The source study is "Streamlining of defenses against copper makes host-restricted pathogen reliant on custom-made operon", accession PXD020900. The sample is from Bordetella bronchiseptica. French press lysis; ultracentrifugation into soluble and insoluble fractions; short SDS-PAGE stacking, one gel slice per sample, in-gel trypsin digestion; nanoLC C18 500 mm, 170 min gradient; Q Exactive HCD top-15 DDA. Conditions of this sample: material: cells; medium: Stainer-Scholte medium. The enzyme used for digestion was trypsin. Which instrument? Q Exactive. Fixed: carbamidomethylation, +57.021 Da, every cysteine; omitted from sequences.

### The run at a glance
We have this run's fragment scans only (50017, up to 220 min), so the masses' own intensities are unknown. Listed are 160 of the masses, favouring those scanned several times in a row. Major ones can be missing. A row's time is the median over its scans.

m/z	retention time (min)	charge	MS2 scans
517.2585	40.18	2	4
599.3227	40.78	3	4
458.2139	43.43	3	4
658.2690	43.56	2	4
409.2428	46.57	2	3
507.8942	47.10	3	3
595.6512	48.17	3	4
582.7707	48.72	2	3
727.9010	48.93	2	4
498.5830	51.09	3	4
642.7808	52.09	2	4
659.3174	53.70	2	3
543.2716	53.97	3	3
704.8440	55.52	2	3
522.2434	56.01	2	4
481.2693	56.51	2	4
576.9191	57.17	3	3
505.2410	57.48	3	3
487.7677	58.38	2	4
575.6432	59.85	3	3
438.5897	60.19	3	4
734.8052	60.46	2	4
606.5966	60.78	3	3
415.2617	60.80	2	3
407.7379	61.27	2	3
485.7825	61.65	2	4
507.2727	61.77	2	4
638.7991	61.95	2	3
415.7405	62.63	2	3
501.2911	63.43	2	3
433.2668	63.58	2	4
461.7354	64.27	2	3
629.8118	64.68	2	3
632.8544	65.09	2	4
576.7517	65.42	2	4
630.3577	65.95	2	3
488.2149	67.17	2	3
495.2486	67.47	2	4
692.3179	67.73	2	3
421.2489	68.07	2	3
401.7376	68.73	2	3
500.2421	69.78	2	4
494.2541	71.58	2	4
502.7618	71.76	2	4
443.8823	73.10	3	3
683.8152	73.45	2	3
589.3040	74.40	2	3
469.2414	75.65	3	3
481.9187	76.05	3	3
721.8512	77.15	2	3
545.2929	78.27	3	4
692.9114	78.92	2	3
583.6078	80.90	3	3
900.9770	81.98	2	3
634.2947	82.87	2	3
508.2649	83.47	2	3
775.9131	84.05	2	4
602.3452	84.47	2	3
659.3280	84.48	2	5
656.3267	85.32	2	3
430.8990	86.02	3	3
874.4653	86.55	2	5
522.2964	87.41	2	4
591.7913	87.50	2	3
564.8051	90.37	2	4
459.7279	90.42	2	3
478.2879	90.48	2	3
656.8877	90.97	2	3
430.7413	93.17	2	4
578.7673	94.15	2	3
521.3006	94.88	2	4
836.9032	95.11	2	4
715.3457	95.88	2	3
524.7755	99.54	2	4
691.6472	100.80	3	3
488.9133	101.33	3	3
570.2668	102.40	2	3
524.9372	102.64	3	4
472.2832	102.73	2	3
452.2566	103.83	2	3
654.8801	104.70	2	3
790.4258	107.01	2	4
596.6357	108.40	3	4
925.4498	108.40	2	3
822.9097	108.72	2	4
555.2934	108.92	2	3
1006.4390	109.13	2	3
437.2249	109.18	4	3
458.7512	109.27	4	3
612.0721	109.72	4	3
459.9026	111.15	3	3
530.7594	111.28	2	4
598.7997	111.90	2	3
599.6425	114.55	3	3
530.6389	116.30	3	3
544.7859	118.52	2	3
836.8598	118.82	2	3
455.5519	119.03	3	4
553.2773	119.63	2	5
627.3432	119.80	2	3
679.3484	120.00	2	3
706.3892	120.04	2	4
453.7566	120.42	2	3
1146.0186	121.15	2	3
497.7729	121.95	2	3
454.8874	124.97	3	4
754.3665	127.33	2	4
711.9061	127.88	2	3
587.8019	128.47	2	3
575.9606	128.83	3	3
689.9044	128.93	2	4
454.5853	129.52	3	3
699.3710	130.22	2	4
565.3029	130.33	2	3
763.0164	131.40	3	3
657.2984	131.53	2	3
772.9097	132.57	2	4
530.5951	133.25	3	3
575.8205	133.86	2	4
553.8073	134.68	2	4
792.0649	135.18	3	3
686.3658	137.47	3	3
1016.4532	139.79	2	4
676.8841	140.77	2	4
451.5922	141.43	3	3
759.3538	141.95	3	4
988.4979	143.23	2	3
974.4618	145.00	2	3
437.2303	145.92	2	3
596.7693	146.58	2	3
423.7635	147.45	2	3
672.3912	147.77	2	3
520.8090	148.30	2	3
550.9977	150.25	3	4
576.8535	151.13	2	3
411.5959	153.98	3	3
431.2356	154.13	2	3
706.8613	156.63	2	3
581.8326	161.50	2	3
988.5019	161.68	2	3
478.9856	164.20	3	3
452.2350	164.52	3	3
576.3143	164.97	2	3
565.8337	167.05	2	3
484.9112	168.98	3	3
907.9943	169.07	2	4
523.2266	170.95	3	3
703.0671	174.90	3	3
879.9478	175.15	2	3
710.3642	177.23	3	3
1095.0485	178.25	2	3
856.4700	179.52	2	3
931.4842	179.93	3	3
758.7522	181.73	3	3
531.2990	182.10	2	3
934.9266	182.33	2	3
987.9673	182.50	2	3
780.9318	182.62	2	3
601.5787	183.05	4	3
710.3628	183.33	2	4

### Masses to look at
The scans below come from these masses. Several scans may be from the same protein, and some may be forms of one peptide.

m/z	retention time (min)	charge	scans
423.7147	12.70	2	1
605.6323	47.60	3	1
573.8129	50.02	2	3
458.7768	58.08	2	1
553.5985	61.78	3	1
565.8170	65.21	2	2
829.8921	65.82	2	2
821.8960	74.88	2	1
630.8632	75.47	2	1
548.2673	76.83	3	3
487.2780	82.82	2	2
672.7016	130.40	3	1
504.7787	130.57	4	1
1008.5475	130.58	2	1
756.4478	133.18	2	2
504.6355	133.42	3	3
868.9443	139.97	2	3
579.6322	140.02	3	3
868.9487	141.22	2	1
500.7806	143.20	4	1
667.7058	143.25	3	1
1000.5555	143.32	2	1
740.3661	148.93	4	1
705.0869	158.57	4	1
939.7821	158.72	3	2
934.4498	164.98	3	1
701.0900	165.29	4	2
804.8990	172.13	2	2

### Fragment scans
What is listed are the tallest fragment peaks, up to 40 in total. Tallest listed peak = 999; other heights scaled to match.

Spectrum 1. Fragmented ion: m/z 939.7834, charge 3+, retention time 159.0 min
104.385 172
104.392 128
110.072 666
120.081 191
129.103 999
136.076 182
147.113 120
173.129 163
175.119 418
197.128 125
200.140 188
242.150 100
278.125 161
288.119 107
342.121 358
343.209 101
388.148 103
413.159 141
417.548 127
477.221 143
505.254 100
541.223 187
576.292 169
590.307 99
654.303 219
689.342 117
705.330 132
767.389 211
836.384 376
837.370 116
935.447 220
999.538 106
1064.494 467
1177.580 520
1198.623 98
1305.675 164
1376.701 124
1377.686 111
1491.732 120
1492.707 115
Assignment: M[+15.9949]GHAGALISGGADTADAKLEVMEACGIR
Conf.: 0.99
Peak identities:
104.385 172 ?
104.392 128 ?
110.072 666 immonium H
120.081 191 ?
129.103 999 ?
136.076 182 ?
147.113 120 ?
173.129 163 ?
175.119 418 y1
197.128 125 ?
200.140 188 internal AK
242.150 100 internal GAL
278.125 161 b3-CH4SO
288.119 107 internal ADT
342.121 358 b3
343.209 101 ?
388.148 103 ?
413.159 141 b4
417.548 127 ?
477.221 143 b6-CH4SO
505.254 100 y4
541.223 187 b6
576.292 169 y5
590.307 99 b7-CH4SO
654.303 219 b7
689.342 117 ?
705.330 132 y6
767.389 211 b8
836.384 376 y7
837.370 116 ?
935.447 220 y8
999.538 106 ?
1064.494 467 y9
1177.580 520 y10
1198.623 98 ?
1305.675 164 y11
1376.701 124 y12
1377.686 111 ?
1491.732 120 y13
1492.707 115 ?

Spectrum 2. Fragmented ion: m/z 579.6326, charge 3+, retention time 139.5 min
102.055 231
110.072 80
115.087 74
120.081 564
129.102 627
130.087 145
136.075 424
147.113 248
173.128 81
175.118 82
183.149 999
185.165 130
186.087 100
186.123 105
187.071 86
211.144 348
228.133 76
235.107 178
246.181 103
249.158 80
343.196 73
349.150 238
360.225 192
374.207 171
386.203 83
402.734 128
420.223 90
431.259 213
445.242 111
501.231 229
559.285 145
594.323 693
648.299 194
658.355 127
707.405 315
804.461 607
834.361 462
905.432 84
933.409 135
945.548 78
Assignment: KAGEDFEGVPIYANVK
Conf.: 0.99
Peak identities:
102.055 231 immonium E
110.072 80 ?
115.087 74 ?
120.081 564 b3-H2O++
129.102 627 y1-H2O
130.087 145 y1-NH3
136.075 424 immonium Y
147.113 248 y1
173.128 81 ?
175.118 82 ?
183.149 999 internal PI-CO
185.165 130 ?
186.087 100 internal AN
186.123 105 ?
187.071 86 internal GE
211.144 348 internal PI
228.133 76 ?
235.107 178 internal YA
246.181 103 y2
249.158 80 ?
343.196 73 y3-NH3
349.150 238 internal YAN
360.225 192 y3
374.207 171 internal PIY
386.203 83 b4
402.734 128 y7++
420.223 90 ?
431.259 213 y4
445.242 111 internal PIYA
501.231 229 b5
559.285 145 internal PIYAN
594.323 693 y5
648.299 194 b6
658.355 127 internal PIYANV
707.405 315 y6
804.461 607 y7
834.361 462 b8
905.432 84 ?
933.409 135 ?
945.548 78 ?

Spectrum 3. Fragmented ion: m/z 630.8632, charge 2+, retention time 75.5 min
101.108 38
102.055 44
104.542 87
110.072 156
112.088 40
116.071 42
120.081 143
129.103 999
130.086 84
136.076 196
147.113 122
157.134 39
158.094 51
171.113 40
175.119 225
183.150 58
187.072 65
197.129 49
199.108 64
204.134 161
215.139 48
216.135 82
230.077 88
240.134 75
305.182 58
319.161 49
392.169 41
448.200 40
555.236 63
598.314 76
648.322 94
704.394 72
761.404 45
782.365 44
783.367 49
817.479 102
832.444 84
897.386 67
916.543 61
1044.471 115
Assignment: DTKVITQGITGK
Conf.: 0.99
Peak identities:
101.108 38 immonium K
102.055 44 ?
104.542 87 ?
110.072 156 ?
112.088 40 ?
116.071 42 ?
120.081 143 ?
129.103 999 y1-H2O
130.086 84 y1-NH3
136.076 196 ?
147.113 122 y1
157.134 39 ?
158.094 51 ?
171.113 40 ?
175.119 225 ?
183.150 58 ?
187.072 65 ?
197.129 49 ?
199.108 64 ?
204.134 161 y2
215.139 48 ?
216.135 82 ?
230.077 88 ?
240.134 75 ?
305.182 58 y3
319.161 49 ?
392.169 41 ?
448.200 40 ?
555.236 63 ?
598.314 76 ?
648.322 94 ?
704.394 72 y7
761.404 45 ?
782.365 44 ?
783.367 49 ?
817.479 102 y8
832.444 84 ?
897.386 67 ?
916.543 61 y9
1044.471 115 ?

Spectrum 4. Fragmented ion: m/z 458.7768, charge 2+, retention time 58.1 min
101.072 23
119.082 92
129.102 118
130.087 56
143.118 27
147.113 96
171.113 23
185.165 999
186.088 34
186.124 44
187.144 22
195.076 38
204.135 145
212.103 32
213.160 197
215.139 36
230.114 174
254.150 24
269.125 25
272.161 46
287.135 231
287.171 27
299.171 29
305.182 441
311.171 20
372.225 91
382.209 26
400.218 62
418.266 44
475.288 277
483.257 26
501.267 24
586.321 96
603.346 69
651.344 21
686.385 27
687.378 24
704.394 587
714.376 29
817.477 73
Compared with scan 3, this peptide measures about 344.17 Da lighter. Shared peaks include that scan's y1, y2, y3, y7 and y8.
Assignment: VITQGITGK
Conf.: 0.99
Peak identities:
101.072 23 immonium Q
119.082 92 ?
129.102 118 y1-H2O
130.087 56 y1-NH3
143.118 27 internal GI-CO
147.113 96 y1
171.113 23 internal GI
185.165 999 a2
186.088 34 internal QG
186.124 44 y2-H2O
187.144 22 internal IT-CO
195.076 38 ?
204.135 145 y2
212.103 32 internal TQ-H2O
213.160 197 b2
215.139 36 internal IT
230.114 174 internal TQ
254.150 24 internal GIT-H2O
269.125 25 internal TQG-H2O
272.161 46 internal GIT
287.135 231 internal TQG
287.171 27 y3-H2O
299.171 29 internal QGI
305.182 441 y3
311.171 20 ?
372.225 91 ?
382.209 26 ?
400.218 62 internal ITQG
418.266 44 y4
475.288 277 y5
483.257 26 ?
501.267 24 ?
586.321 96 y6-NH3
603.346 69 y6
651.344 21 ?
686.385 27 y7-H2O
687.378 24 ?
704.394 587 y7
714.376 29 ?
817.477 73 y8

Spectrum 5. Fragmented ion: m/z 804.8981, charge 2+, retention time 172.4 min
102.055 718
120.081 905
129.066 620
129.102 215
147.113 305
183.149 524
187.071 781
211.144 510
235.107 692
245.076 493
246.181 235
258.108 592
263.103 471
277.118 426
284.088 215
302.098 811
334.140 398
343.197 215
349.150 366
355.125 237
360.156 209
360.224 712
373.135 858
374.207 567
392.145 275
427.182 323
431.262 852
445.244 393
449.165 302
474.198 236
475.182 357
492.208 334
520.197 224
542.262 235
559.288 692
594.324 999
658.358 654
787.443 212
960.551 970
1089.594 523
Against scan 2, this peptide measures about 128.09 Da lighter. Shared peaks include scan 2's y1, y2, y3, y4 and y5. Shifted by that mass: that scan's b4 to 258.108 (b3 here), b5 to 373.135 (b4 here).
Assignment: AGEDFEGVPIYANVK
Conf.: 0.99
Peak identities:
102.055 718 immonium E
120.081 905 immonium F
129.066 620 b2
129.102 215 y1-H2O
147.113 305 y1
183.149 524 internal PI-CO
187.071 781 internal GE
211.144 510 internal PI
235.107 692 internal YA
245.076 493 internal ED
246.181 235 y2
258.108 592 b3
263.103 471 internal DF
277.118 426 internal FE
284.088 215 internal GED-H2O
302.098 811 internal GED
334.140 398 internal FEG
343.197 215 y3-NH3
349.150 366 internal YAN
355.125 237 b4-H2O
360.156 209 ?
360.224 712 y3
373.135 858 b4
374.207 567 internal PIY
392.145 275 internal EDF
427.182 323 ?
431.262 852 y4
445.244 393 internal PIYA
449.165 302 internal GEDF
474.198 236 ?
475.182 357 ?
492.208 334 ?
520.197 224 ?
542.262 235 ?
559.288 692 internal PIYAN
594.324 999 y5
658.358 654 internal PIYANV
787.443 212 ?
960.551 970 y9
1089.594 523 y10

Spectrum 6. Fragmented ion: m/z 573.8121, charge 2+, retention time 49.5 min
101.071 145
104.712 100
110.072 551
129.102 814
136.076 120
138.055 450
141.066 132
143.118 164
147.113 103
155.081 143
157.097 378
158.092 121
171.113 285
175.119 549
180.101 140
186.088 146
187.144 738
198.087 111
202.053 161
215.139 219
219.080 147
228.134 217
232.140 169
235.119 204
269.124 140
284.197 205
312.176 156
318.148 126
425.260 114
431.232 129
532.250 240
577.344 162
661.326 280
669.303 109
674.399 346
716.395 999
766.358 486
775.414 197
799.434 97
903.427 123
Assignment: IGIM[+15.9949]PGHIHR
Conf.: 0.99
Peak identities:
101.071 145 ?
104.712 100 ?
110.072 551 immonium H
129.102 814 ?
136.076 120 ?
138.055 450 ?
141.066 132 ?
143.118 164 a2
147.113 103 ?
155.081 143 ?
157.097 378 ?
158.092 121 y1-NH3
171.113 285 b2
175.119 549 y1
180.101 140 ?
186.088 146 ?
187.144 738 ?
198.087 111 ?
202.053 161 ?
215.139 219 ?
219.080 147 ?
228.134 217 ?
232.140 169 ?
235.119 204 ?
269.124 140 ?
284.197 205 b3
312.176 156 y2
318.148 126 internal GIM[+15.9949]
425.260 114 y3
431.232 129 b4
532.250 240 ?
577.344 162 ?
661.326 280 ?
669.303 109 ?
674.399 346 ?
716.395 999 y6
766.358 486 ?
775.414 197 ?
799.434 97 y7-CH4SO
903.427 123 ?
Likely also present: GVAM[+15.9949]NPIDHPHGGGEGR, 3+, precursor 572.93. Ions: b2 157.097, b3 228.134, y2 232.140, y6 532.250, y7 669.303, y8 766.358

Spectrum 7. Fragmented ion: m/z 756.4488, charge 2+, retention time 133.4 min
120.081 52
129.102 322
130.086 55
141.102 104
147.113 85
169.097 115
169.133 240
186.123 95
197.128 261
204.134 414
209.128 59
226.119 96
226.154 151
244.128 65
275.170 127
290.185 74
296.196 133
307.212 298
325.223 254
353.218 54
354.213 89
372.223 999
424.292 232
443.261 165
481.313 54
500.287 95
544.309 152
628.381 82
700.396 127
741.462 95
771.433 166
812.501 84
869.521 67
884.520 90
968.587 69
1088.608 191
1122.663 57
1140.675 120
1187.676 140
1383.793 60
Assignment: KPVVGFIAGVTAPAGK
Conf.: 0.99
Peak identities:
120.081 52 immonium F
129.102 322 y1-H2O
130.086 55 y1-NH3
141.102 104 internal AP-CO
147.113 85 y1
169.097 115 internal AP
169.133 240 internal PV-CO
186.123 95 y2-H2O
197.128 261 internal PV
204.134 414 y2
209.128 59 b2-NH3
226.119 96 internal PAG
226.154 151 b2
244.128 65 ?
275.170 127 y3
290.185 74 ?
296.196 133 internal PVV
307.212 298 b3-H2O
325.223 254 b3
353.218 54 internal PVVG
354.213 89 y4-H2O
372.223 999 y4
424.292 232 b4
443.261 165 y5
481.313 54 b5
500.287 95 internal PVVGF
544.309 152 y6
628.381 82 b6
700.396 127 y8
741.462 95 b7
771.433 166 y9
812.501 84 b8
869.521 67 b9
884.520 90 y10
968.587 69 b10
1088.608 191 y12
1122.663 57 b12-H2O
1140.675 120 b12
1187.676 140 y13
1383.793 60 y15

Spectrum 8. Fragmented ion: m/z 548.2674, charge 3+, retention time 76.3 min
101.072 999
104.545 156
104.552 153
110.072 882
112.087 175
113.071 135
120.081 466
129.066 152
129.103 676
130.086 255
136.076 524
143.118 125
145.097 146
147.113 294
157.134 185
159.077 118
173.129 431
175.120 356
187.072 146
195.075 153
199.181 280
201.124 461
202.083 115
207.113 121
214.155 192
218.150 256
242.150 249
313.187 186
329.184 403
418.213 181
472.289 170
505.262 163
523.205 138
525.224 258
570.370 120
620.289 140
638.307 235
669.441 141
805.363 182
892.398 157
Assignment: MGHAGALISGGADTADAK
Conf.: 0.90
Peak identities:
101.072 999 ?
104.545 156 ?
104.552 153 ?
110.072 882 immonium H
112.087 175 ?
113.071 135 ?
120.081 466 ?
129.066 152 ?
129.103 676 y1-H2O
130.086 255 y1-NH3
136.076 524 ?
143.118 125 ?
145.097 146 ?
147.113 294 y1
157.134 185 ?
159.077 118 ?
173.129 431 ?
175.120 356 ?
187.072 146 ?
195.075 153 ?
199.181 280 ?
201.124 461 y2-NH3
202.083 115 internal SGG
207.113 121 ?
214.155 192 ?
218.150 256 y2
242.150 249 internal GAL
313.187 186 internal AGAL
329.184 403 ?
418.213 181 ?
472.289 170 ?
505.262 163 y5
523.205 138 ?
525.224 258 b6
570.370 120 ?
620.289 140 y6
638.307 235 b7
669.441 141 ?
805.363 182 y9
892.398 157 y10

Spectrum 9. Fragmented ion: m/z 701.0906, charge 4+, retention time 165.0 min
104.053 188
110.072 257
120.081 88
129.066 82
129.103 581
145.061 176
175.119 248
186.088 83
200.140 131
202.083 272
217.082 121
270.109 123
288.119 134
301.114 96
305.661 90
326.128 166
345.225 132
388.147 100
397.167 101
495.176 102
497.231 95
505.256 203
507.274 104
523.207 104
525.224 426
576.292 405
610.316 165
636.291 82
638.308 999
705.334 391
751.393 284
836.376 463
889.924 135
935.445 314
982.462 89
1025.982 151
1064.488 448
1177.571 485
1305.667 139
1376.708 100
Relative to scan 1, the neutral mass is about 16.00 Da lighter. The peaks in common include scan 1's y5, y6, y7, y8, y9, y10, y11 and y12. Moved by the same mass: that scan's b3 to 326.128, b4 to 397.167, b6 to 525.224, b7 to 638.308, b8 to 751.393.
Assignment: MGHAGALISGGADTADAKLEVMEACGIR
Conf.: 0.99
Peak identities:
104.053 188 immonium M
110.072 257 immonium H
120.081 88 ?
129.066 82 internal AG
129.103 581 ?
145.061 176 internal SG
175.119 248 y1
186.088 83 internal GGA
200.140 131 internal AK
202.083 272 internal SGG
217.082 121 internal DT
270.109 123 internal ADT-H2O
288.119 134 internal ADT
301.114 96 internal GGAD
305.661 90 ?
326.128 166 b3
345.225 132 y3
388.147 100 ?
397.167 101 b4
495.176 102 ?
497.231 95 a6
505.256 203 y4
507.274 104 ?
523.207 104 ?
525.224 426 b6
576.292 405 y5
610.316 165 a7
636.291 82 ?
638.308 999 b7
705.334 391 y6
751.393 284 b8
836.376 463 y7
889.924 135 y16++
935.445 314 y8
982.462 89 y19++
1025.982 151 y20++
1064.488 448 y9
1177.571 485 y10
1305.667 139 y11
1376.708 100 y12

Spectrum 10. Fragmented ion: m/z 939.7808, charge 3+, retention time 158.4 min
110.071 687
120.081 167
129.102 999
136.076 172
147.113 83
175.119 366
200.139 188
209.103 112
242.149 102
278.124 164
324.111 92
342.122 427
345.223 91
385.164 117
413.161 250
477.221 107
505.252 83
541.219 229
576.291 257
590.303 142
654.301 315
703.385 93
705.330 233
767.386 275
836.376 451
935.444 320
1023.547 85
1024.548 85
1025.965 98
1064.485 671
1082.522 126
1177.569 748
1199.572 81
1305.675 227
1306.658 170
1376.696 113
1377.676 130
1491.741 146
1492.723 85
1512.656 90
Same precursor as scan 1. The peaks in common include scan 1's y6, y7, y8, y9, y10, y11, y12 and y13.
Assignment: M[+15.9949]GHAGALISGGADTADAKLEVMEACGIR
Conf.: 0.99
Peak identities:
110.071 687 immonium H
120.081 167 ?
129.102 999 ?
136.076 172 ?
147.113 83 ?
175.119 366 y1
200.139 188 internal AK
209.103 112 internal HA
242.149 102 internal GAL
278.124 164 b3-CH4SO
324.111 92 b3-H2O
342.122 427 b3
345.223 91 y3
385.164 117 a4
413.161 250 b4
477.221 107 b6-CH4SO
505.252 83 y4
541.219 229 b6
576.291 257 y5
590.303 142 b7-CH4SO
654.301 315 b7
703.385 93 b8-CH4SO
705.330 233 y6
767.386 275 b8
836.376 451 y7
935.444 320 y8
1023.547 85 ?
1024.548 85 ?
1025.965 98 y20++
1064.485 671 y9
1082.522 126 y21++
1177.569 748 y10
1199.572 81 ?
1305.675 227 y11
1306.658 170 ?
1376.696 113 y12
1377.676 130 ?
1491.741 146 y13
1492.723 85 ?
1512.656 90 b17

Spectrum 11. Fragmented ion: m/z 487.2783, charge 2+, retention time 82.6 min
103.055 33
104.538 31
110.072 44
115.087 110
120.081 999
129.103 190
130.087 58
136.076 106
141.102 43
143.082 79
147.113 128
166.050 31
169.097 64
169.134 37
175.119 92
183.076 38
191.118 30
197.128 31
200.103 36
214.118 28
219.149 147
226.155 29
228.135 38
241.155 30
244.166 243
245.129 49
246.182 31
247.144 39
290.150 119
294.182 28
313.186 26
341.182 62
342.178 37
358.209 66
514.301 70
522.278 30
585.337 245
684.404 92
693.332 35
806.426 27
Assignment: AAFVAGVNPK
Conf.: 0.99
Peak identities:
103.055 33 ?
104.538 31 ?
110.072 44 ?
115.087 110 a2
120.081 999 immonium F
129.103 190 y1-H2O
130.087 58 y1-NH3
136.076 106 ?
141.102 43 ?
143.082 79 b2
147.113 128 y1
166.050 31 ?
169.097 64 ?
169.134 37 ?
175.119 92 ?
183.076 38 ?
191.118 30 ?
197.128 31 ?
200.103 36 ?
214.118 28 internal VN
219.149 147 internal FV-CO
226.155 29 y2-H2O
228.135 38 internal VAG
241.155 30 ?
244.166 243 y2
245.129 49 ?
246.182 31 ?
247.144 39 internal FV
290.150 119 b3
294.182 28 ?
313.186 26 ?
341.182 62 y3-NH3
342.178 37 internal AGVN
358.209 66 y3
514.301 70 y5
522.278 30 ?
585.337 245 y6
684.404 92 y7
693.332 35 ?
806.426 27 ?

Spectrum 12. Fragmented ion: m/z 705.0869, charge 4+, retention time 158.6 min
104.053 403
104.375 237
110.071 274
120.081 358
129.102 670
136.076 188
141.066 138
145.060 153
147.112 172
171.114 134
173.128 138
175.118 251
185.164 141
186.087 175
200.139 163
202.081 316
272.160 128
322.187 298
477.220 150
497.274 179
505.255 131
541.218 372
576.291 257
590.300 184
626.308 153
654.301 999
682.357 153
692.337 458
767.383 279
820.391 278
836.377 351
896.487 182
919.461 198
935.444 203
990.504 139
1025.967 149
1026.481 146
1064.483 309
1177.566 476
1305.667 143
The same neutral mass as scan 10, in a different charge state and at about the same time. Recurring here: scan 10's y4, y5, y7, y8, y9, y10, y11 and y20++.
Assignment: M[+15.9949]GHAGALISGGADTADAKLEVMEACGIR
Conf.: 0.90
Peak identities:
104.053 403 immonium M
104.375 237 ?
110.071 274 immonium H
120.081 358 ?
129.102 670 ?
136.076 188 ?
141.066 138 b2-CH4SO
145.060 153 internal SG
147.112 172 ?
171.114 134 internal GI
173.128 138 ?
175.118 251 y1
185.164 141 ?
186.087 175 internal GGA
200.139 163 internal AK
202.081 316 internal SGG
272.160 128 ?
322.187 298 ?
477.220 150 b6-CH4SO
497.274 179 ?
505.255 131 y4
541.218 372 b6
576.291 257 y5
590.300 184 b7-CH4SO
626.308 153 a7
654.301 999 b7
682.357 153 ?
692.337 458 ?
767.383 279 b8
820.391 278 ?
836.377 351 y7
896.487 182 ?
919.461 198 ?
935.444 203 y8
990.504 139 ?
1025.967 149 y20++
1026.481 146 ?
1064.483 309 y9
1177.566 476 y10
1305.667 143 y11

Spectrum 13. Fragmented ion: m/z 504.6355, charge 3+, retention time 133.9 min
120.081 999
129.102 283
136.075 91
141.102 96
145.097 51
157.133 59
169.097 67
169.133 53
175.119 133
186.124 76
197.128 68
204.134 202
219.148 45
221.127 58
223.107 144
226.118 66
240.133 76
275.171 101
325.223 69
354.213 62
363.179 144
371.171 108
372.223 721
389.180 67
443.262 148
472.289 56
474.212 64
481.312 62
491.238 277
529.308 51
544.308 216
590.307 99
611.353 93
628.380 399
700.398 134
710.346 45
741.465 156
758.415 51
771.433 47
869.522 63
Same neutral mass as scan 7, in a different charge state and at about the same time. Shared peaks include that scan's b9, y2, y3, y4, y5, y6, y8 and y9.
Assignment: KPVVGFIAGVTAPAGK
Conf.: 0.99
Peak identities:
120.081 999 immonium F
129.102 283 y1-H2O
136.075 91 ?
141.102 96 internal AP-CO
145.097 51 ?
157.133 59 ?
169.097 67 internal AP
169.133 53 internal PV-CO
175.119 133 ?
186.124 76 y2-H2O
197.128 68 internal PV
204.134 202 y2
219.148 45 ?
221.127 58 ?
223.107 144 ?
226.118 66 internal PAG
240.133 76 internal APA
275.171 101 y3
325.223 69 b3
354.213 62 y4-H2O
363.179 144 ?
371.171 108 ?
372.223 721 y4
389.180 67 ?
443.262 148 y5
472.289 56 ?
474.212 64 ?
481.312 62 b5
491.238 277 ?
529.308 51 ?
544.308 216 y6
590.307 99 ?
611.353 93 b6-NH3
628.380 399 b6
700.398 134 y8
710.346 45 ?
741.465 156 b7
758.415 51 ?
771.433 47 y9
869.522 63 b9

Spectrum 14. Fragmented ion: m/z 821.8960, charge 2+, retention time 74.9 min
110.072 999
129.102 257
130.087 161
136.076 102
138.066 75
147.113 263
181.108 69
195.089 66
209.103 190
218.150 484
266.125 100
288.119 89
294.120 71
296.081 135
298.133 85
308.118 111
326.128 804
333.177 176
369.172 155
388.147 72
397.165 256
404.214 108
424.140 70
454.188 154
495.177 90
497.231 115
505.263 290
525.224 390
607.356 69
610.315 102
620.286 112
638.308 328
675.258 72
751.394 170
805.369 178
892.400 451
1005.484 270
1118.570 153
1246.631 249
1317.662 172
The same neutral mass as scan 8, at another charge. Recurring here: scan 8's b6, b7, y1, y2, y5, y6, y9 and y10.
Assignment: MGHAGALISGGADTADAK
Conf.: 0.99
Peak identities:
110.072 999 immonium H
129.102 257 y1-H2O
130.087 161 y1-NH3
136.076 102 ?
138.066 75 ?
147.113 263 y1
181.108 69 internal HA-CO
195.089 66 internal GH
209.103 190 internal HA
218.150 484 y2
266.125 100 internal GHA
288.119 89 internal ADT
294.120 71 ?
296.081 135 ?
298.133 85 a3
308.118 111 b3-H2O
326.128 804 b3
333.177 176 y3
369.172 155 a4
388.147 72 ?
397.165 256 b4
404.214 108 y4
424.140 70 ?
454.188 154 b5
495.177 90 ?
497.231 115 a6
505.263 290 y5
525.224 390 b6
607.356 69 ?
610.315 102 a7
620.286 112 y6
638.308 328 b7
675.258 72 ?
751.394 170 b8
805.369 178 y9
892.400 451 y10
1005.484 270 y11
1118.570 153 y12
1246.631 249 y14
1317.662 172 y15

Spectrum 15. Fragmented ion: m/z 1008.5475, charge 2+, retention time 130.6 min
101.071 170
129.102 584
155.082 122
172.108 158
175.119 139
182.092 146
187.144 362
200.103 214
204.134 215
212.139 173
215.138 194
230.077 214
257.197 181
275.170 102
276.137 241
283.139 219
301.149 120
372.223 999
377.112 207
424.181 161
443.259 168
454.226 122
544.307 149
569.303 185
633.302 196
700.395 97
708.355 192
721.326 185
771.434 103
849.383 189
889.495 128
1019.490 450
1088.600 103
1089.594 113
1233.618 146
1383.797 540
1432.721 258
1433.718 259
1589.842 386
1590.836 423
Compared with scan 13, the neutral mass is about 504.20 Da heavier. The peaks in common include scan 13's y2, y3, y4, y5, y6, y8 and y9.
Assignment: DNM[+15.9949]KKPVVGFIAGVTAPAGK
Conf.: 0.99
Peak identities:
101.071 170 ?
129.102 584 y1-H2O
155.082 122 ?
172.108 158 ?
175.119 139 ?
182.092 146 ?
187.144 362 ?
200.103 214 ?
204.134 215 y2
212.139 173 ?
215.138 194 ?
230.077 214 b2
257.197 181 ?
275.170 102 y3
276.137 241 ?
283.139 219 ?
301.149 120 ?
372.223 999 y4
377.112 207 b3
424.181 161 ?
443.259 168 y5
454.226 122 ?
544.307 149 y6
569.303 185 b5-CH4SO
633.302 196 b5
700.395 97 y8
708.355 192 ?
721.326 185 ?
771.434 103 y9
849.383 189 ?
889.495 128 ?
1019.490 450 ?
1088.600 103 y12
1089.594 113 y12 13C
1233.618 146 ?
1383.797 540 y15
1432.721 258 ?
1433.718 259 ?
1589.842 386 ?
1590.836 423 ?

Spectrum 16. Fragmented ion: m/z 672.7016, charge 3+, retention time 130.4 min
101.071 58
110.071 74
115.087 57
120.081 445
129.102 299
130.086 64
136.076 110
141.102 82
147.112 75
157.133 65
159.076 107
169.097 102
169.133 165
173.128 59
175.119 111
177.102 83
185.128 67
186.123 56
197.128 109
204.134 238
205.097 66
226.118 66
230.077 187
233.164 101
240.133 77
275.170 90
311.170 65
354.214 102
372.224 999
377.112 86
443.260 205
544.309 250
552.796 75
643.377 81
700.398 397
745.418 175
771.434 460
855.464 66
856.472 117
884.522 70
The same neutral mass as scan 15, at another charge and at about the same time. Recurring here: scan 15's b3, y2, y3, y4, y5, y6, y8 and y9.
Assignment: DNM[+15.9949]KKPVVGFIAGVTAPAGK
Conf.: 0.99
Peak identities:
101.071 58 ?
110.071 74 ?
115.087 57 ?
120.081 445 immonium F
129.102 299 y1-H2O
130.086 64 y1-NH3
136.076 110 ?
141.102 82 internal AP-CO
147.112 75 y1
157.133 65 internal IA-CO
159.076 107 ?
169.097 102 internal AP
169.133 165 internal PV-CO
173.128 59 ?
175.119 111 ?
177.102 83 internal GF-CO
185.128 67 internal IA
186.123 56 y2-H2O
197.128 109 internal PV
204.134 238 y2
205.097 66 internal GF
226.118 66 internal PAG
230.077 187 b2
233.164 101 ?
240.133 77 internal APA
275.170 90 y3
311.170 65 ?
354.214 102 y4-H2O
372.224 999 y4
377.112 86 b3
443.260 205 y5
544.309 250 y6
552.796 75 ?
643.377 81 y7
700.398 397 y8
745.418 175 ?
771.434 460 y9
855.464 66 ?
856.472 117 ?
884.522 70 y10

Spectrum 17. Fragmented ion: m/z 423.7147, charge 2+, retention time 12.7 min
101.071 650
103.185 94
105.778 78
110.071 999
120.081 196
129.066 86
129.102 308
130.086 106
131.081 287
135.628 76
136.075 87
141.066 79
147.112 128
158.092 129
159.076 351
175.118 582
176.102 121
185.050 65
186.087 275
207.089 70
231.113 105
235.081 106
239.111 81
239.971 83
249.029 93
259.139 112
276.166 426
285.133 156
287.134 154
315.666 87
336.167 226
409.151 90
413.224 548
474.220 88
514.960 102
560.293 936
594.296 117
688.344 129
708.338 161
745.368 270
Assignment: TGQFHTR
Conf.: 0.99
Peak identities:
101.071 650 immonium Q
103.185 94 ?
105.778 78 ?
110.071 999 immonium H
120.081 196 immonium F
129.066 86 ?
129.102 308 ?
130.086 106 ?
131.081 287 a2
135.628 76 ?
136.075 87 ?
141.066 79 b2-H2O
147.112 128 ?
158.092 129 y1-NH3
159.076 351 b2
175.118 582 y1
176.102 121 ?
185.050 65 ?
186.087 275 internal GQ
207.089 70 ?
231.113 105 ?
235.081 106 ?
239.111 81 internal HT
239.971 83 ?
249.029 93 ?
259.139 112 a3
276.166 426 y2
285.133 156 internal FH
287.134 154 b3
315.666 87 ?
336.167 226 y5-NH3++
409.151 90 ?
413.224 548 y3
474.220 88 ?
514.960 102 ?
560.293 936 y4
594.296 117 ?
688.344 129 y5
708.338 161 ?
745.368 270 y6

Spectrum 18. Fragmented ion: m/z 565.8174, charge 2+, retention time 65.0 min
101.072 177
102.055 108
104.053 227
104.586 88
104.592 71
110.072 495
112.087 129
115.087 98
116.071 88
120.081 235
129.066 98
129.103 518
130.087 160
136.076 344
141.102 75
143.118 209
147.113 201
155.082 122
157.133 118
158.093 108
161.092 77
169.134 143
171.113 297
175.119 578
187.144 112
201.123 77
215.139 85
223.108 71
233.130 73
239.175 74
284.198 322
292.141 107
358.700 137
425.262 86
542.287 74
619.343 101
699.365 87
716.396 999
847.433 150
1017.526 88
Compared with scan 6, the neutral mass is about 15.99 Da lighter. The peaks in common include scan 6's b2, b3, y1, y3 and y6.
Assignment: IGIMPGHIHR
Conf.: 0.99
Peak identities:
101.072 177 ?
102.055 108 ?
104.053 227 immonium M
104.586 88 ?
104.592 71 ?
110.072 495 immonium H
112.087 129 immonium R-NH3
115.087 98 ?
116.071 88 ?
120.081 235 ?
129.066 98 ?
129.103 518 ?
130.087 160 ?
136.076 344 ?
141.102 75 ?
143.118 209 a2
147.113 201 ?
155.082 122 internal PG
157.133 118 ?
158.093 108 y1-NH3
161.092 77 ?
169.134 143 ?
171.113 297 b2
175.119 578 y1
187.144 112 ?
201.123 77 ?
215.139 85 ?
223.108 71 ?
233.130 73 ?
239.175 74 ?
284.198 322 b3
292.141 107 internal PGH
358.700 137 y6++
425.262 86 y3
542.287 74 internal PGHIH
619.343 101 y5
699.365 87 y6-NH3
716.396 999 y6
847.433 150 y7
1017.526 88 ?

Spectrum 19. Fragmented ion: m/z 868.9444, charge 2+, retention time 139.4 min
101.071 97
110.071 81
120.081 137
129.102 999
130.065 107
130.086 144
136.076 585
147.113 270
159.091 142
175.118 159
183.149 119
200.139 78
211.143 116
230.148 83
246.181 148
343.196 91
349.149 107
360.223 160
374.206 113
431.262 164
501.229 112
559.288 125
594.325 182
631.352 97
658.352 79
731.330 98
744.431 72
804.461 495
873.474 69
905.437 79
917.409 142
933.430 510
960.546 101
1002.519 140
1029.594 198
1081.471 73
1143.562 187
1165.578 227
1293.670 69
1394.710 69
The same neutral mass as scan 2, at another charge and at about the same time. Recurring here: scan 2's b5, y1, y2, y3, y4, y5 and y7.
Assignment: KAGEDFEGVPIYANVK
Conf.: 0.99
Peak identities:
101.071 97 ?
110.071 81 ?
120.081 137 immonium F
129.102 999 y1-H2O
130.065 107 ?
130.086 144 y1-NH3
136.076 585 immonium Y
147.113 270 y1
159.091 142 ?
175.118 159 ?
183.149 119 internal PI-CO
200.139 78 b2
211.143 116 internal PI
230.148 83 ?
246.181 148 y2
343.196 91 y3-NH3
349.149 107 internal YAN
360.223 160 y3
374.206 113 internal PIY
431.262 164 y4
501.229 112 b5
559.288 125 internal PIYAN
594.325 182 y5
631.352 97 ?
658.352 79 internal PIYANV
731.330 98 ?
744.431 72 ?
804.461 495 y7
873.474 69 ?
905.437 79 a9
917.409 142 ?
933.430 510 b9
960.546 101 y9
1002.519 140 ?
1029.594 198 ?
1081.471 73 ?
1143.562 187 b11
1165.578 227 ?
1293.670 69 ?
1394.710 69 ?

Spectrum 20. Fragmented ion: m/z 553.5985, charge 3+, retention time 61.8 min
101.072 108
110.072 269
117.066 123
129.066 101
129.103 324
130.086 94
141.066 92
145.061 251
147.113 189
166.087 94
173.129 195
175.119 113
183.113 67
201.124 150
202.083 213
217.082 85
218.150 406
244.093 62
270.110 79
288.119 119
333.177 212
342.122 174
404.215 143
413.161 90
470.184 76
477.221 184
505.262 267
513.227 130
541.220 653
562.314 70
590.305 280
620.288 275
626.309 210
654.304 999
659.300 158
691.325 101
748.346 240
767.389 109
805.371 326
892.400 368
Relative to scan 8, the neutral mass is about 15.99 Da heavier. Shared peaks include scan 8's y1, y2, y5, y6, y9 and y10. Shifted by that mass: that scan's b6 to 541.220, b7 to 654.304.
Assignment: M[+15.9949]GHAGALISGGADTADAK
Conf.: 0.99
Peak identities:
101.072 108 internal AG-CO
110.072 269 immonium H
117.066 123 internal SG-CO
129.066 101 internal AG
129.103 324 y1-H2O
130.086 94 y1-NH3
141.066 92 b2-CH4SO
145.061 251 internal SG
147.113 189 y1
166.087 94 ?
173.129 195 ?
175.119 113 ?
183.113 67 ?
201.124 150 y2-NH3
202.083 213 internal SGG
217.082 85 internal DT
218.150 406 y2
244.093 62 internal GAD
270.110 79 internal ADT-H2O
288.119 119 internal ADT
333.177 212 y3
342.122 174 b3
404.215 143 y4
413.161 90 b4
470.184 76 b5
477.221 184 b6-CH4SO
505.262 267 y5
513.227 130 a6
541.220 653 b6
562.314 70 ?
590.305 280 b7-CH4SO
620.288 275 y6
626.309 210 a7
654.304 999 b7
659.300 158 ?
691.325 101 y7
748.346 240 y8
767.389 109 b8
805.371 326 y9
892.400 368 y10

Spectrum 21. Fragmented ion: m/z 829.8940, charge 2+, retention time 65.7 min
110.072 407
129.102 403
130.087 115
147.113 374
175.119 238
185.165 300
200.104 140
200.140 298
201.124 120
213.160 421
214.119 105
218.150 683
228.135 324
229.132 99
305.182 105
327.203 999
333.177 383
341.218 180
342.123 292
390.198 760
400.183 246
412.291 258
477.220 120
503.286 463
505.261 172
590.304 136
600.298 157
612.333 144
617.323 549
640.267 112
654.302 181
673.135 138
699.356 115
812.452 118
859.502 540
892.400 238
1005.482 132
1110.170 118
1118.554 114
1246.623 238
The same neutral mass as scan 20, at another charge, but 4 min later. Recurring here: scan 20's b3, b7, y1, y2, y3, y5 and y10.
Assignment: M[+15.9949]GHAGALISGGADTADAK
Conf.: 0.99
Peak identities:
110.072 407 immonium H
129.102 403 y1-H2O
130.087 115 y1-NH3
147.113 374 y1
175.119 238 ?
185.165 300 ?
200.104 140 internal AGA
200.140 298 y2-H2O
201.124 120 y2-NH3
213.160 421 ?
214.119 105 ?
218.150 683 y2
228.135 324 ?
229.132 99 ?
305.182 105 ?
327.203 999 ?
333.177 383 y3
341.218 180 ?
342.123 292 b3
390.198 760 ?
400.183 246 ?
412.291 258 ?
477.220 120 b6-CH4SO
503.286 463 ?
505.261 172 y5
590.304 136 b7-CH4SO
600.298 157 ?
612.333 144 ?
617.323 549 ?
640.267 112 ?
654.302 181 b7
673.135 138 ?
699.356 115 ?
812.452 118 ?
859.502 540 ?
892.400 238 y10
1005.482 132 y11
1110.170 118 ?
1118.554 114 ?
1246.623 238 y14

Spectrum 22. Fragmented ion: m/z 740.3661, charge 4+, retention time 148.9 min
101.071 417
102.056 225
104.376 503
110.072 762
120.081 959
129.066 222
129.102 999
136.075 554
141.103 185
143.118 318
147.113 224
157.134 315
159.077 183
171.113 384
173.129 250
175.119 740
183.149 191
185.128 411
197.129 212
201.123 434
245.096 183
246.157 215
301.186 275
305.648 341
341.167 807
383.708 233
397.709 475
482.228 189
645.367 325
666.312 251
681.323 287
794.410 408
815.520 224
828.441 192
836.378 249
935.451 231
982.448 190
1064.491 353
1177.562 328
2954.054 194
Assignment: RMGHAGALISGGADTADAKLEVMEACGIR with an M+1 precursor
Conf.: 0.90
Peak identities:
101.071 417 ?
102.056 225 immonium E
104.376 503 ?
110.072 762 immonium H
120.081 959 ?
129.066 222 ?
129.102 999 ?
136.075 554 ?
141.103 185 ?
143.118 318 ?
147.113 224 ?
157.134 315 ?
159.077 183 ?
171.113 384 ?
173.129 250 ?
175.119 740 y1
183.149 191 ?
185.128 411 ?
197.129 212 ?
201.123 434 ?
245.096 183 ?
246.157 215 ?
301.186 275 ?
305.648 341 b6++
341.167 807 b7++
383.708 233 ?
397.709 475 b8++
482.228 189 b4
645.367 325 ?
666.312 251 ?
681.323 287 b7
794.410 408 b8
815.520 224 ?
828.441 192 ?
836.378 249 y7
935.451 231 y8
982.448 190 ?
1064.491 353 y9
1177.562 328 y10
2954.054 194 ?

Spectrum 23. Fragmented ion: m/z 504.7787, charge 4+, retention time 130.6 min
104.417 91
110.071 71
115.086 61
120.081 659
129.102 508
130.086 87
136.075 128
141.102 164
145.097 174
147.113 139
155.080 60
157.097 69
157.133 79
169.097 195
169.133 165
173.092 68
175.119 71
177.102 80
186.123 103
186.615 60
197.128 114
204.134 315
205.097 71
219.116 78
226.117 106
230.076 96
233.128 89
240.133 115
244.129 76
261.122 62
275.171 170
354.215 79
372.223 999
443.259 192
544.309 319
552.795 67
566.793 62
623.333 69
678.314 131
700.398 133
Same neutral mass as scan 16, at another charge and at about the same time. The peaks in common include that scan's b2, y1, y2, y3, y4, y5, y6 and y8.
Assignment: DNM[+15.9949]KKPVVGFIAGVTAPAGK
Conf.: 0.99
Peak identities:
104.417 91 ?
110.071 71 ?
115.086 61 ?
120.081 659 immonium F
129.102 508 y1-H2O
130.086 87 y1-NH3
136.075 128 ?
141.102 164 internal AP-CO
145.097 174 internal TA-CO
147.113 139 y1
155.080 60 internal TA-H2O
157.097 69 internal VG
157.133 79 ?
169.097 195 internal AP
169.133 165 internal PV-CO
173.092 68 internal TA
175.119 71 ?
177.102 80 internal GF-CO
186.123 103 y2-H2O
186.615 60 y4++
197.128 114 internal PV
204.134 315 y2
205.097 71 internal GF
219.116 78 ?
226.117 106 internal PAG
230.076 96 b2
233.128 89 ?
240.133 115 internal APA
244.129 76 ?
261.122 62 ?
275.171 170 y3
354.215 79 y4-H2O
372.223 999 y4
443.259 192 y5
544.309 319 y6
552.795 67 ?
566.793 62 b10++
623.333 69 b11++
678.314 131 ?
700.398 133 y8

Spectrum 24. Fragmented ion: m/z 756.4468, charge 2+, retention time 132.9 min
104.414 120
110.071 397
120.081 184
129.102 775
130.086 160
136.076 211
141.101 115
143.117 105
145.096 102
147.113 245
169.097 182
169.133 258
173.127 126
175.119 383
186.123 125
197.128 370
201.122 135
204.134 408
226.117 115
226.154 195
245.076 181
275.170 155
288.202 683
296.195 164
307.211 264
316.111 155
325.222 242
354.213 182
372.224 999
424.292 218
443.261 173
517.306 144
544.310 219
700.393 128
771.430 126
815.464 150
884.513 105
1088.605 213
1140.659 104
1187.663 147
Same precursor as scan 7. The peaks in common include scan 7's y4, y5, y6, y8, y9, y10, y12 and y13.
Assignment: KPVVGFIAGVTAPAGK
Conf.: 0.99
Peak identities:
104.414 120 ?
110.071 397 ?
120.081 184 immonium F
129.102 775 y1-H2O
130.086 160 y1-NH3
136.076 211 ?
141.101 115 internal AP-CO
143.117 105 ?
145.096 102 ?
147.113 245 y1
169.097 182 internal AP
169.133 258 internal PV-CO
173.127 126 internal VT-CO
175.119 383 ?
186.123 125 y2-H2O
197.128 370 internal PV
201.122 135 internal VT
204.134 408 y2
226.117 115 internal PAG
226.154 195 b2
245.076 181 ?
275.170 155 y3
288.202 683 ?
296.195 164 internal PVV
307.211 264 b3-H2O
316.111 155 ?
325.222 242 b3
354.213 182 y4-H2O
372.224 999 y4
424.292 218 b4
443.261 173 y5
517.306 144 ?
544.310 219 y6
700.393 128 y8
771.430 126 y9
815.464 150 ?
884.513 105 y10
1088.605 213 y12
1140.659 104 b12
1187.663 147 y13

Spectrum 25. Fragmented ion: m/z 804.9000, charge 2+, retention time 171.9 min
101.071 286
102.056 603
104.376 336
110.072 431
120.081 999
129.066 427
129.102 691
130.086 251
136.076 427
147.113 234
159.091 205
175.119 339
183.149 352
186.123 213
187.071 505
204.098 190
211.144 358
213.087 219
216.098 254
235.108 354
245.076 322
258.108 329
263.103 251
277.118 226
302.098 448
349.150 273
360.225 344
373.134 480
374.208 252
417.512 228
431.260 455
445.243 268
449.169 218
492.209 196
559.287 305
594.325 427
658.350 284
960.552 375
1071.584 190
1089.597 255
The same precursor as scan 5. The peaks in common include scan 5's b3, b4, y1, y3, y4, y5, y9 and y10.
Assignment: AGEDFEGVPIYANVK
Conf.: 0.99
Peak identities:
101.071 286 a2
102.056 603 immonium E
104.376 336 ?
110.072 431 ?
120.081 999 immonium F
129.066 427 b2
129.102 691 y1-H2O
130.086 251 y1-NH3
136.076 427 immonium Y
147.113 234 y1
159.091 205 ?
175.119 339 ?
183.149 352 ?
186.123 213 ?
187.071 505 ?
204.098 190 ?
211.144 358 ?
213.087 219 ?
216.098 254 ?
235.108 354 ?
245.076 322 ?
258.108 329 b3
263.103 251 ?
277.118 226 ?
302.098 448 internal GED
349.150 273 internal YAN
360.225 344 y3
373.134 480 b4
374.208 252 internal PIY
417.512 228 ?
431.260 455 y4
445.243 268 internal PIYA
449.169 218 internal GEDF
492.209 196 ?
559.287 305 internal PIYAN
594.325 427 y5
658.350 284 ?
960.552 375 y9
1071.584 190 y10-H2O
1089.597 255 y10

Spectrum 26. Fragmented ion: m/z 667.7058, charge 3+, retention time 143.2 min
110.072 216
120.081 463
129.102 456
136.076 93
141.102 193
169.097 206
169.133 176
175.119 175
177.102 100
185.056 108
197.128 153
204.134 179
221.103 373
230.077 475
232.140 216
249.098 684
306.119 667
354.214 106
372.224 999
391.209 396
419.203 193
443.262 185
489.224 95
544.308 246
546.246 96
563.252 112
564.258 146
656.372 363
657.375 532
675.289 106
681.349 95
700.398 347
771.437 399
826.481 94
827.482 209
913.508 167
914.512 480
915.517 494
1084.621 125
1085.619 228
Assignment: DNMKKPVVGFIAGVTAPAGK with an M+1 precursor
Conf.: 0.90
Peak identities:
110.072 216 ?
120.081 463 immonium F
129.102 456 y1-H2O
136.076 93 ?
141.102 193 ?
169.097 206 ?
169.133 176 ?
175.119 175 ?
177.102 100 ?
185.056 108 ?
197.128 153 ?
204.134 179 y2
221.103 373 ?
230.077 475 b2
232.140 216 ?
249.098 684 ?
306.119 667 ?
354.214 106 y4-H2O
372.224 999 y4
391.209 396 ?
419.203 193 ?
443.262 185 y5
489.224 95 ?
544.308 246 y6
546.246 96 ?
563.252 112 ?
564.258 146 ?
656.372 363 ?
657.375 532 ?
675.289 106 ?
681.349 95 ?
700.398 347 y8
771.437 399 y9
826.481 94 ?
827.482 209 ?
913.508 167 ?
914.512 480 ?
915.517 494 ?
1084.621 125 ?
1085.619 228 ?

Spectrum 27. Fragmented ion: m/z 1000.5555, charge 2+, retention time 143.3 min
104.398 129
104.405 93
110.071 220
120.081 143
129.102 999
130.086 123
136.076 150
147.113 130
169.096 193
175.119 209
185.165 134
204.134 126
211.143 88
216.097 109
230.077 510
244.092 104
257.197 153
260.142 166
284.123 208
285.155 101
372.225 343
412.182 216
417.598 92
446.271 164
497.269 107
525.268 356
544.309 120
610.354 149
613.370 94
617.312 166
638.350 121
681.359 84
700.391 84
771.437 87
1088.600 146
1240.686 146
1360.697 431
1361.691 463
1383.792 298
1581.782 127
Relative to scan 15, the neutral mass is about 15.98 Da lighter. Shared peaks include scan 15's b2, y2, y4, y6, y8, y9, y12 and y15. Moved by the same mass: that scan's b5 to 617.312.
Assignment: DNMKKPVVGFIAGVTAPAGK
Conf.: 0.90
Peak identities:
104.398 129 ?
104.405 93 ?
110.071 220 ?
120.081 143 immonium F
129.102 999 y1-H2O
130.086 123 y1-NH3
136.076 150 ?
147.113 130 y1
169.096 193 ?
175.119 209 ?
185.165 134 ?
204.134 126 y2
211.143 88 ?
216.097 109 ?
230.077 510 b2
244.092 104 ?
257.197 153 ?
260.142 166 ?
284.123 208 ?
285.155 101 ?
372.225 343 y4
412.182 216 ?
417.598 92 ?
446.271 164 ?
497.269 107 ?
525.268 356 ?
544.309 120 y6
610.354 149 ?
613.370 94 internal PVVGFI
617.312 166 b5
638.350 121 ?
681.359 84 ?
700.391 84 y8
771.437 87 y9
1088.600 146 y12
1240.686 146 ?
1360.697 431 ?
1361.691 463 ?
1383.792 298 y15
1581.782 127 ?

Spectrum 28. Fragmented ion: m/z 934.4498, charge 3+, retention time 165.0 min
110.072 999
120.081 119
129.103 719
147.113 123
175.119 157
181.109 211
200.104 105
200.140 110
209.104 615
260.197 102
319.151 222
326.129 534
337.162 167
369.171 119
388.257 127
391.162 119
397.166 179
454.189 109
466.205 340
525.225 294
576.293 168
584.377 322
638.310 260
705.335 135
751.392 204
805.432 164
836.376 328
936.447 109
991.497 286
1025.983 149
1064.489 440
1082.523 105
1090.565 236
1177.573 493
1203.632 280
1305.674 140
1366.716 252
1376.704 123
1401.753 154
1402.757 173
The same neutral mass as scan 9, at another charge and at about the same time. The peaks in common include that scan's y5, y6, y7, y9, y10, y11, y12 and y20++.
Assignment: MGHAGALISGGADTADAKLEVMEACGIR
Conf.: 0.99
Peak identities:
110.072 999 immonium H
120.081 119 ?
129.103 719 ?
147.113 123 ?
175.119 157 y1
181.109 211 internal HA-CO
200.104 105 internal AGA
200.140 110 internal AK
209.104 615 internal HA
260.197 102 ?
319.151 222 ?
326.129 534 b3
337.162 167 internal HAGA
369.171 119 a4
388.257 127 ?
391.162 119 ?
397.166 179 b4
454.189 109 b5
466.205 340 ?
525.225 294 b6
576.293 168 y5
584.377 322 ?
638.310 260 b7
705.335 135 y6
751.392 204 b8
805.432 164 ?
836.376 328 y7
936.447 109 ?
991.497 286 ?
1025.983 149 y20++
1064.489 440 y9
1082.523 105 y21++
1090.565 236 ?
1177.573 493 y10
1203.632 280 ?
1305.674 140 y11
1366.716 252 ?
1376.704 123 y12
1401.753 154 ?
1402.757 173 ?

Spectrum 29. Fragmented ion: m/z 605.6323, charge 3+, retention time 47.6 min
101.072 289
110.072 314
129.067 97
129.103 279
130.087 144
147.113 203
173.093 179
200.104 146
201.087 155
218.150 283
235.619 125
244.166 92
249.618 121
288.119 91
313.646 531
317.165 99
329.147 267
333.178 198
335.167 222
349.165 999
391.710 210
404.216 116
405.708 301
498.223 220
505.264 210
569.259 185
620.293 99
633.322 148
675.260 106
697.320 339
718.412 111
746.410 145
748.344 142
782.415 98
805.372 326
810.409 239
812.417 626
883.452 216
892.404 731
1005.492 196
Relative to scan 20, this peptide measures about 156.10 Da heavier. Shared peaks include that scan's y2, y3, y4, y5, y6, y8, y9 and y10. Moved by the same mass: scan 20's b3 to 498.223 (b4 here), b4 to 569.259 (b5 here), b6 to 697.320 (b7 here), b7 to 810.409 (b8 here).
Assignment: RM[+15.9949]GHAGALISGGADTADAK
Conf.: 0.99
Peak identities:
101.072 289 internal AG-CO
110.072 314 immonium H
129.067 97 internal AG
129.103 279 y1-H2O
130.087 144 y1-NH3
147.113 203 y1
173.093 179 internal TA
200.104 146 internal AGA
201.087 155 ?
218.150 283 y2
235.619 125 ?
244.166 92 ?
249.618 121 b4++
288.119 91 internal ADT
313.646 531 b6++
317.165 99 ?
329.147 267 ?
333.178 198 y3
335.167 222 ?
349.165 999 b7++
391.710 210 ?
404.216 116 y4
405.708 301 b8++
498.223 220 b4
505.264 210 y5
569.259 185 b5
620.293 99 y6
633.322 148 b7-CH4SO
675.260 106 ?
697.320 339 b7
718.412 111 ?
746.410 145 b8-CH4SO
748.344 142 y8
782.415 98 a8
805.372 326 y9
810.409 239 b8
812.417 626 ?
883.452 216 ?
892.404 731 y10
1005.492 196 y11

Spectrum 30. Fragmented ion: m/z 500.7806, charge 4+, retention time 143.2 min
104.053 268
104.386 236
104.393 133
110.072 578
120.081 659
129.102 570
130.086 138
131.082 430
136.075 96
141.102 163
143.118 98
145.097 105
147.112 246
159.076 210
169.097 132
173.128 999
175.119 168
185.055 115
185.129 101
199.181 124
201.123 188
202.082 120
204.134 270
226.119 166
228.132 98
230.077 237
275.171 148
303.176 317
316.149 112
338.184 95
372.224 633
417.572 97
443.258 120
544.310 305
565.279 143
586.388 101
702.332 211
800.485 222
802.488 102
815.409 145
Same neutral mass as scan 27, at another charge and at about the same time. Shared peaks include scan 27's b2, y1, y2, y4 and y6.
Assignment: DNMKKPVVGFIAGVTAPAGK
Conf.: 0.90
Peak identities:
104.053 268 immonium M
104.386 236 ?
104.393 133 ?
110.072 578 ?
120.081 659 immonium F
129.102 570 y1-H2O
130.086 138 y1-NH3
131.082 430 ?
136.075 96 ?
141.102 163 ?
143.118 98 ?
145.097 105 ?
147.112 246 y1
159.076 210 ?
169.097 132 ?
173.128 999 ?
175.119 168 ?
185.055 115 ?
185.129 101 ?
199.181 124 ?
201.123 188 ?
202.082 120 a2
204.134 270 y2
226.119 166 internal PAG
228.132 98 internal AGV
230.077 237 b2
275.171 148 y3
303.176 317 ?
316.149 112 ?
338.184 95 ?
372.224 633 y4
417.572 97 ?
443.258 120 y5
544.310 305 y6
565.279 143 ?
586.388 101 ?
702.332 211 ?
800.485 222 ?
802.488 102 ?
815.409 145 ?

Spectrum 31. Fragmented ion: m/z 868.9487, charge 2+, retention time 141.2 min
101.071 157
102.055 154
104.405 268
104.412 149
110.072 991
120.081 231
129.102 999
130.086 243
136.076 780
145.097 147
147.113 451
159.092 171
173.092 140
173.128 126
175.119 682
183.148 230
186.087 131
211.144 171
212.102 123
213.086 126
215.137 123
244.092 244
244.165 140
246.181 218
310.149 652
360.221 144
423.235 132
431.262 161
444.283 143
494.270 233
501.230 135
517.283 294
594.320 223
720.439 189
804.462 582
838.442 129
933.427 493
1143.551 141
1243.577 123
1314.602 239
Same neutral mass as scan 2, in a different charge state, but 2 min later. Recurring here: that scan's b5, y1, y2, y3, y4, y5 and y7.
Assignment: KAGEDFEGVPIYANVK
Conf.: 0.90
Peak identities:
101.071 157 ?
102.055 154 immonium E
104.405 268 ?
104.412 149 ?
110.072 991 ?
120.081 231 immonium F
129.102 999 y1-H2O
130.086 243 y1-NH3
136.076 780 immonium Y
145.097 147 ?
147.113 451 y1
159.092 171 ?
173.092 140 ?
173.128 126 ?
175.119 682 ?
183.148 230 ?
186.087 131 ?
211.144 171 ?
212.102 123 ?
213.086 126 ?
215.137 123 ?
244.092 244 ?
244.165 140 ?
246.181 218 y2
310.149 652 ?
360.221 144 y3
423.235 132 ?
431.262 161 y4
444.283 143 ?
494.270 233 ?
501.230 135 b5
517.283 294 ?
594.320 223 y5
720.439 189 ?
804.462 582 y7
838.442 129 ?
933.427 493 b9
1143.551 141 b11
1243.577 123 ?
1314.602 239 ?

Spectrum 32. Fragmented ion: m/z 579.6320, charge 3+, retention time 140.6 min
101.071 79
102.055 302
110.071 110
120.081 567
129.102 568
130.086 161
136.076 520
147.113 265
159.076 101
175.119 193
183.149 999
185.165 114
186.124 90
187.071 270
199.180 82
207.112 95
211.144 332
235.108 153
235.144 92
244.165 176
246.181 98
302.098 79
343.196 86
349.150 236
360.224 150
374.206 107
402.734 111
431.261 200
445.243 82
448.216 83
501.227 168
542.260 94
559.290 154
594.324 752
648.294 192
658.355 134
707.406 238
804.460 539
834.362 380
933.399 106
The same neutral mass as scan 19, in a different charge state. The peaks in common include scan 19's b5, y1, y2, y3, y4, y5 and y7.
Assignment: KAGEDFEGVPIYANVK
Conf.: 0.99
Peak identities:
101.071 79 ?
102.055 302 immonium E
110.071 110 ?
120.081 567 b3-H2O++
129.102 568 y1-H2O
130.086 161 y1-NH3
136.076 520 immonium Y
147.113 265 y1
159.076 101 internal GE-CO
175.119 193 ?
183.149 999 internal PI-CO
185.165 114 ?
186.124 90 ?
187.071 270 internal GE
199.180 82 ?
207.112 95 internal YA-CO
211.144 332 internal PI
235.108 153 internal YA
235.144 92 ?
244.165 176 ?
246.181 98 y2
302.098 79 internal GED
343.196 86 y3-NH3
349.150 236 internal YAN
360.224 150 y3
374.206 107 internal PIY
402.734 111 y7++
431.261 200 y4
445.243 82 internal PIYA
448.216 83 internal YANV
501.227 168 b5
542.260 94 ?
559.290 154 internal PIYAN
594.324 752 y5
648.294 192 b6
658.355 134 internal PIYANV
707.406 238 y6
804.460 539 y7
834.362 380 b8
933.399 106 ?

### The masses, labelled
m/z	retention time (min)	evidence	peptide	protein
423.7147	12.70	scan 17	TGQFHTR	sucD
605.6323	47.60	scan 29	RM[+15.9949]GHAGALISGGADTADAK	sucD
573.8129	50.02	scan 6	IGIM[+15.9949]PGHIHR	sucD
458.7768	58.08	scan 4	VITQGITGK	sucD
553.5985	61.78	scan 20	M[+15.9949]GHAGALISGGADTADAK	sucD
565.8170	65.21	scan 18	IGIMPGHIHR	sucD
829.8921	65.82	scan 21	M[+15.9949]GHAGALISGGADTADAK	sucD
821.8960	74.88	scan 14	MGHAGALISGGADTADAK	sucD
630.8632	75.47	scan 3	DTKVITQGITGK	sucD
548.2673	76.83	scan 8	MGHAGALISGGADTADAK	sucD
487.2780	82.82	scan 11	AAFVAGVNPK	sucD
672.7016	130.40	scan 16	DNM[+15.9949]KKPVVGFIAGVTAPAGK	sucD
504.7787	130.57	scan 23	DNM[+15.9949]KKPVVGFIAGVTAPAGK	sucD
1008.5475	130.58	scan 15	DNM[+15.9949]KKPVVGFIAGVTAPAGK	sucD
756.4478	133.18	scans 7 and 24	KPVVGFIAGVTAPAGK	sucD
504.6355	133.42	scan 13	KPVVGFIAGVTAPAGK	sucD
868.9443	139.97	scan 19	KAGEDFEGVPIYANVK	sucD
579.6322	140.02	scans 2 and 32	KAGEDFEGVPIYANVK	sucD
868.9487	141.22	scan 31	KAGEDFEGVPIYANVK	sucD
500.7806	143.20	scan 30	DNMKKPVVGFIAGVTAPAGK	sucD
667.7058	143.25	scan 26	DNMKKPVVGFIAGVTAPAGK with an M+1 precursor	sucD
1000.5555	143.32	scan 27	DNMKKPVVGFIAGVTAPAGK	sucD
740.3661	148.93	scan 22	RMGHAGALISGGADTADAKLEVMEACGIR with an M+1 precursor	sucD
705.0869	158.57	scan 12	M[+15.9949]GHAGALISGGADTADAKLEVMEACGIR	sucD
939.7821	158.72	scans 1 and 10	M[+15.9949]GHAGALISGGADTADAKLEVMEACGIR	sucD
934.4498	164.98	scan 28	MGHAGALISGGADTADAKLEVMEACGIR	sucD
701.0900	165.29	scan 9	MGHAGALISGGADTADAKLEVMEACGIR	sucD
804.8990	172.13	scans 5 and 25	AGEDFEGVPIYANVK	sucD

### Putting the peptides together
- Scans 1, 2, 3, 4, 5, 6, 7, 8, 9, 10, 11, 12, 13, 14, 15, 16, 17, 18, 19, 20, 21, 22, 23, 24, 25, 26, 27, 28, 29, 30, 31 and 32: 13 peptides of Succinate--CoA ligase [ADP-forming] subunit alpha (sucD, A0ABR4RC28). These scans cover residues 8-26, 36-61, 140-149 and 229-277 of its 293 residues.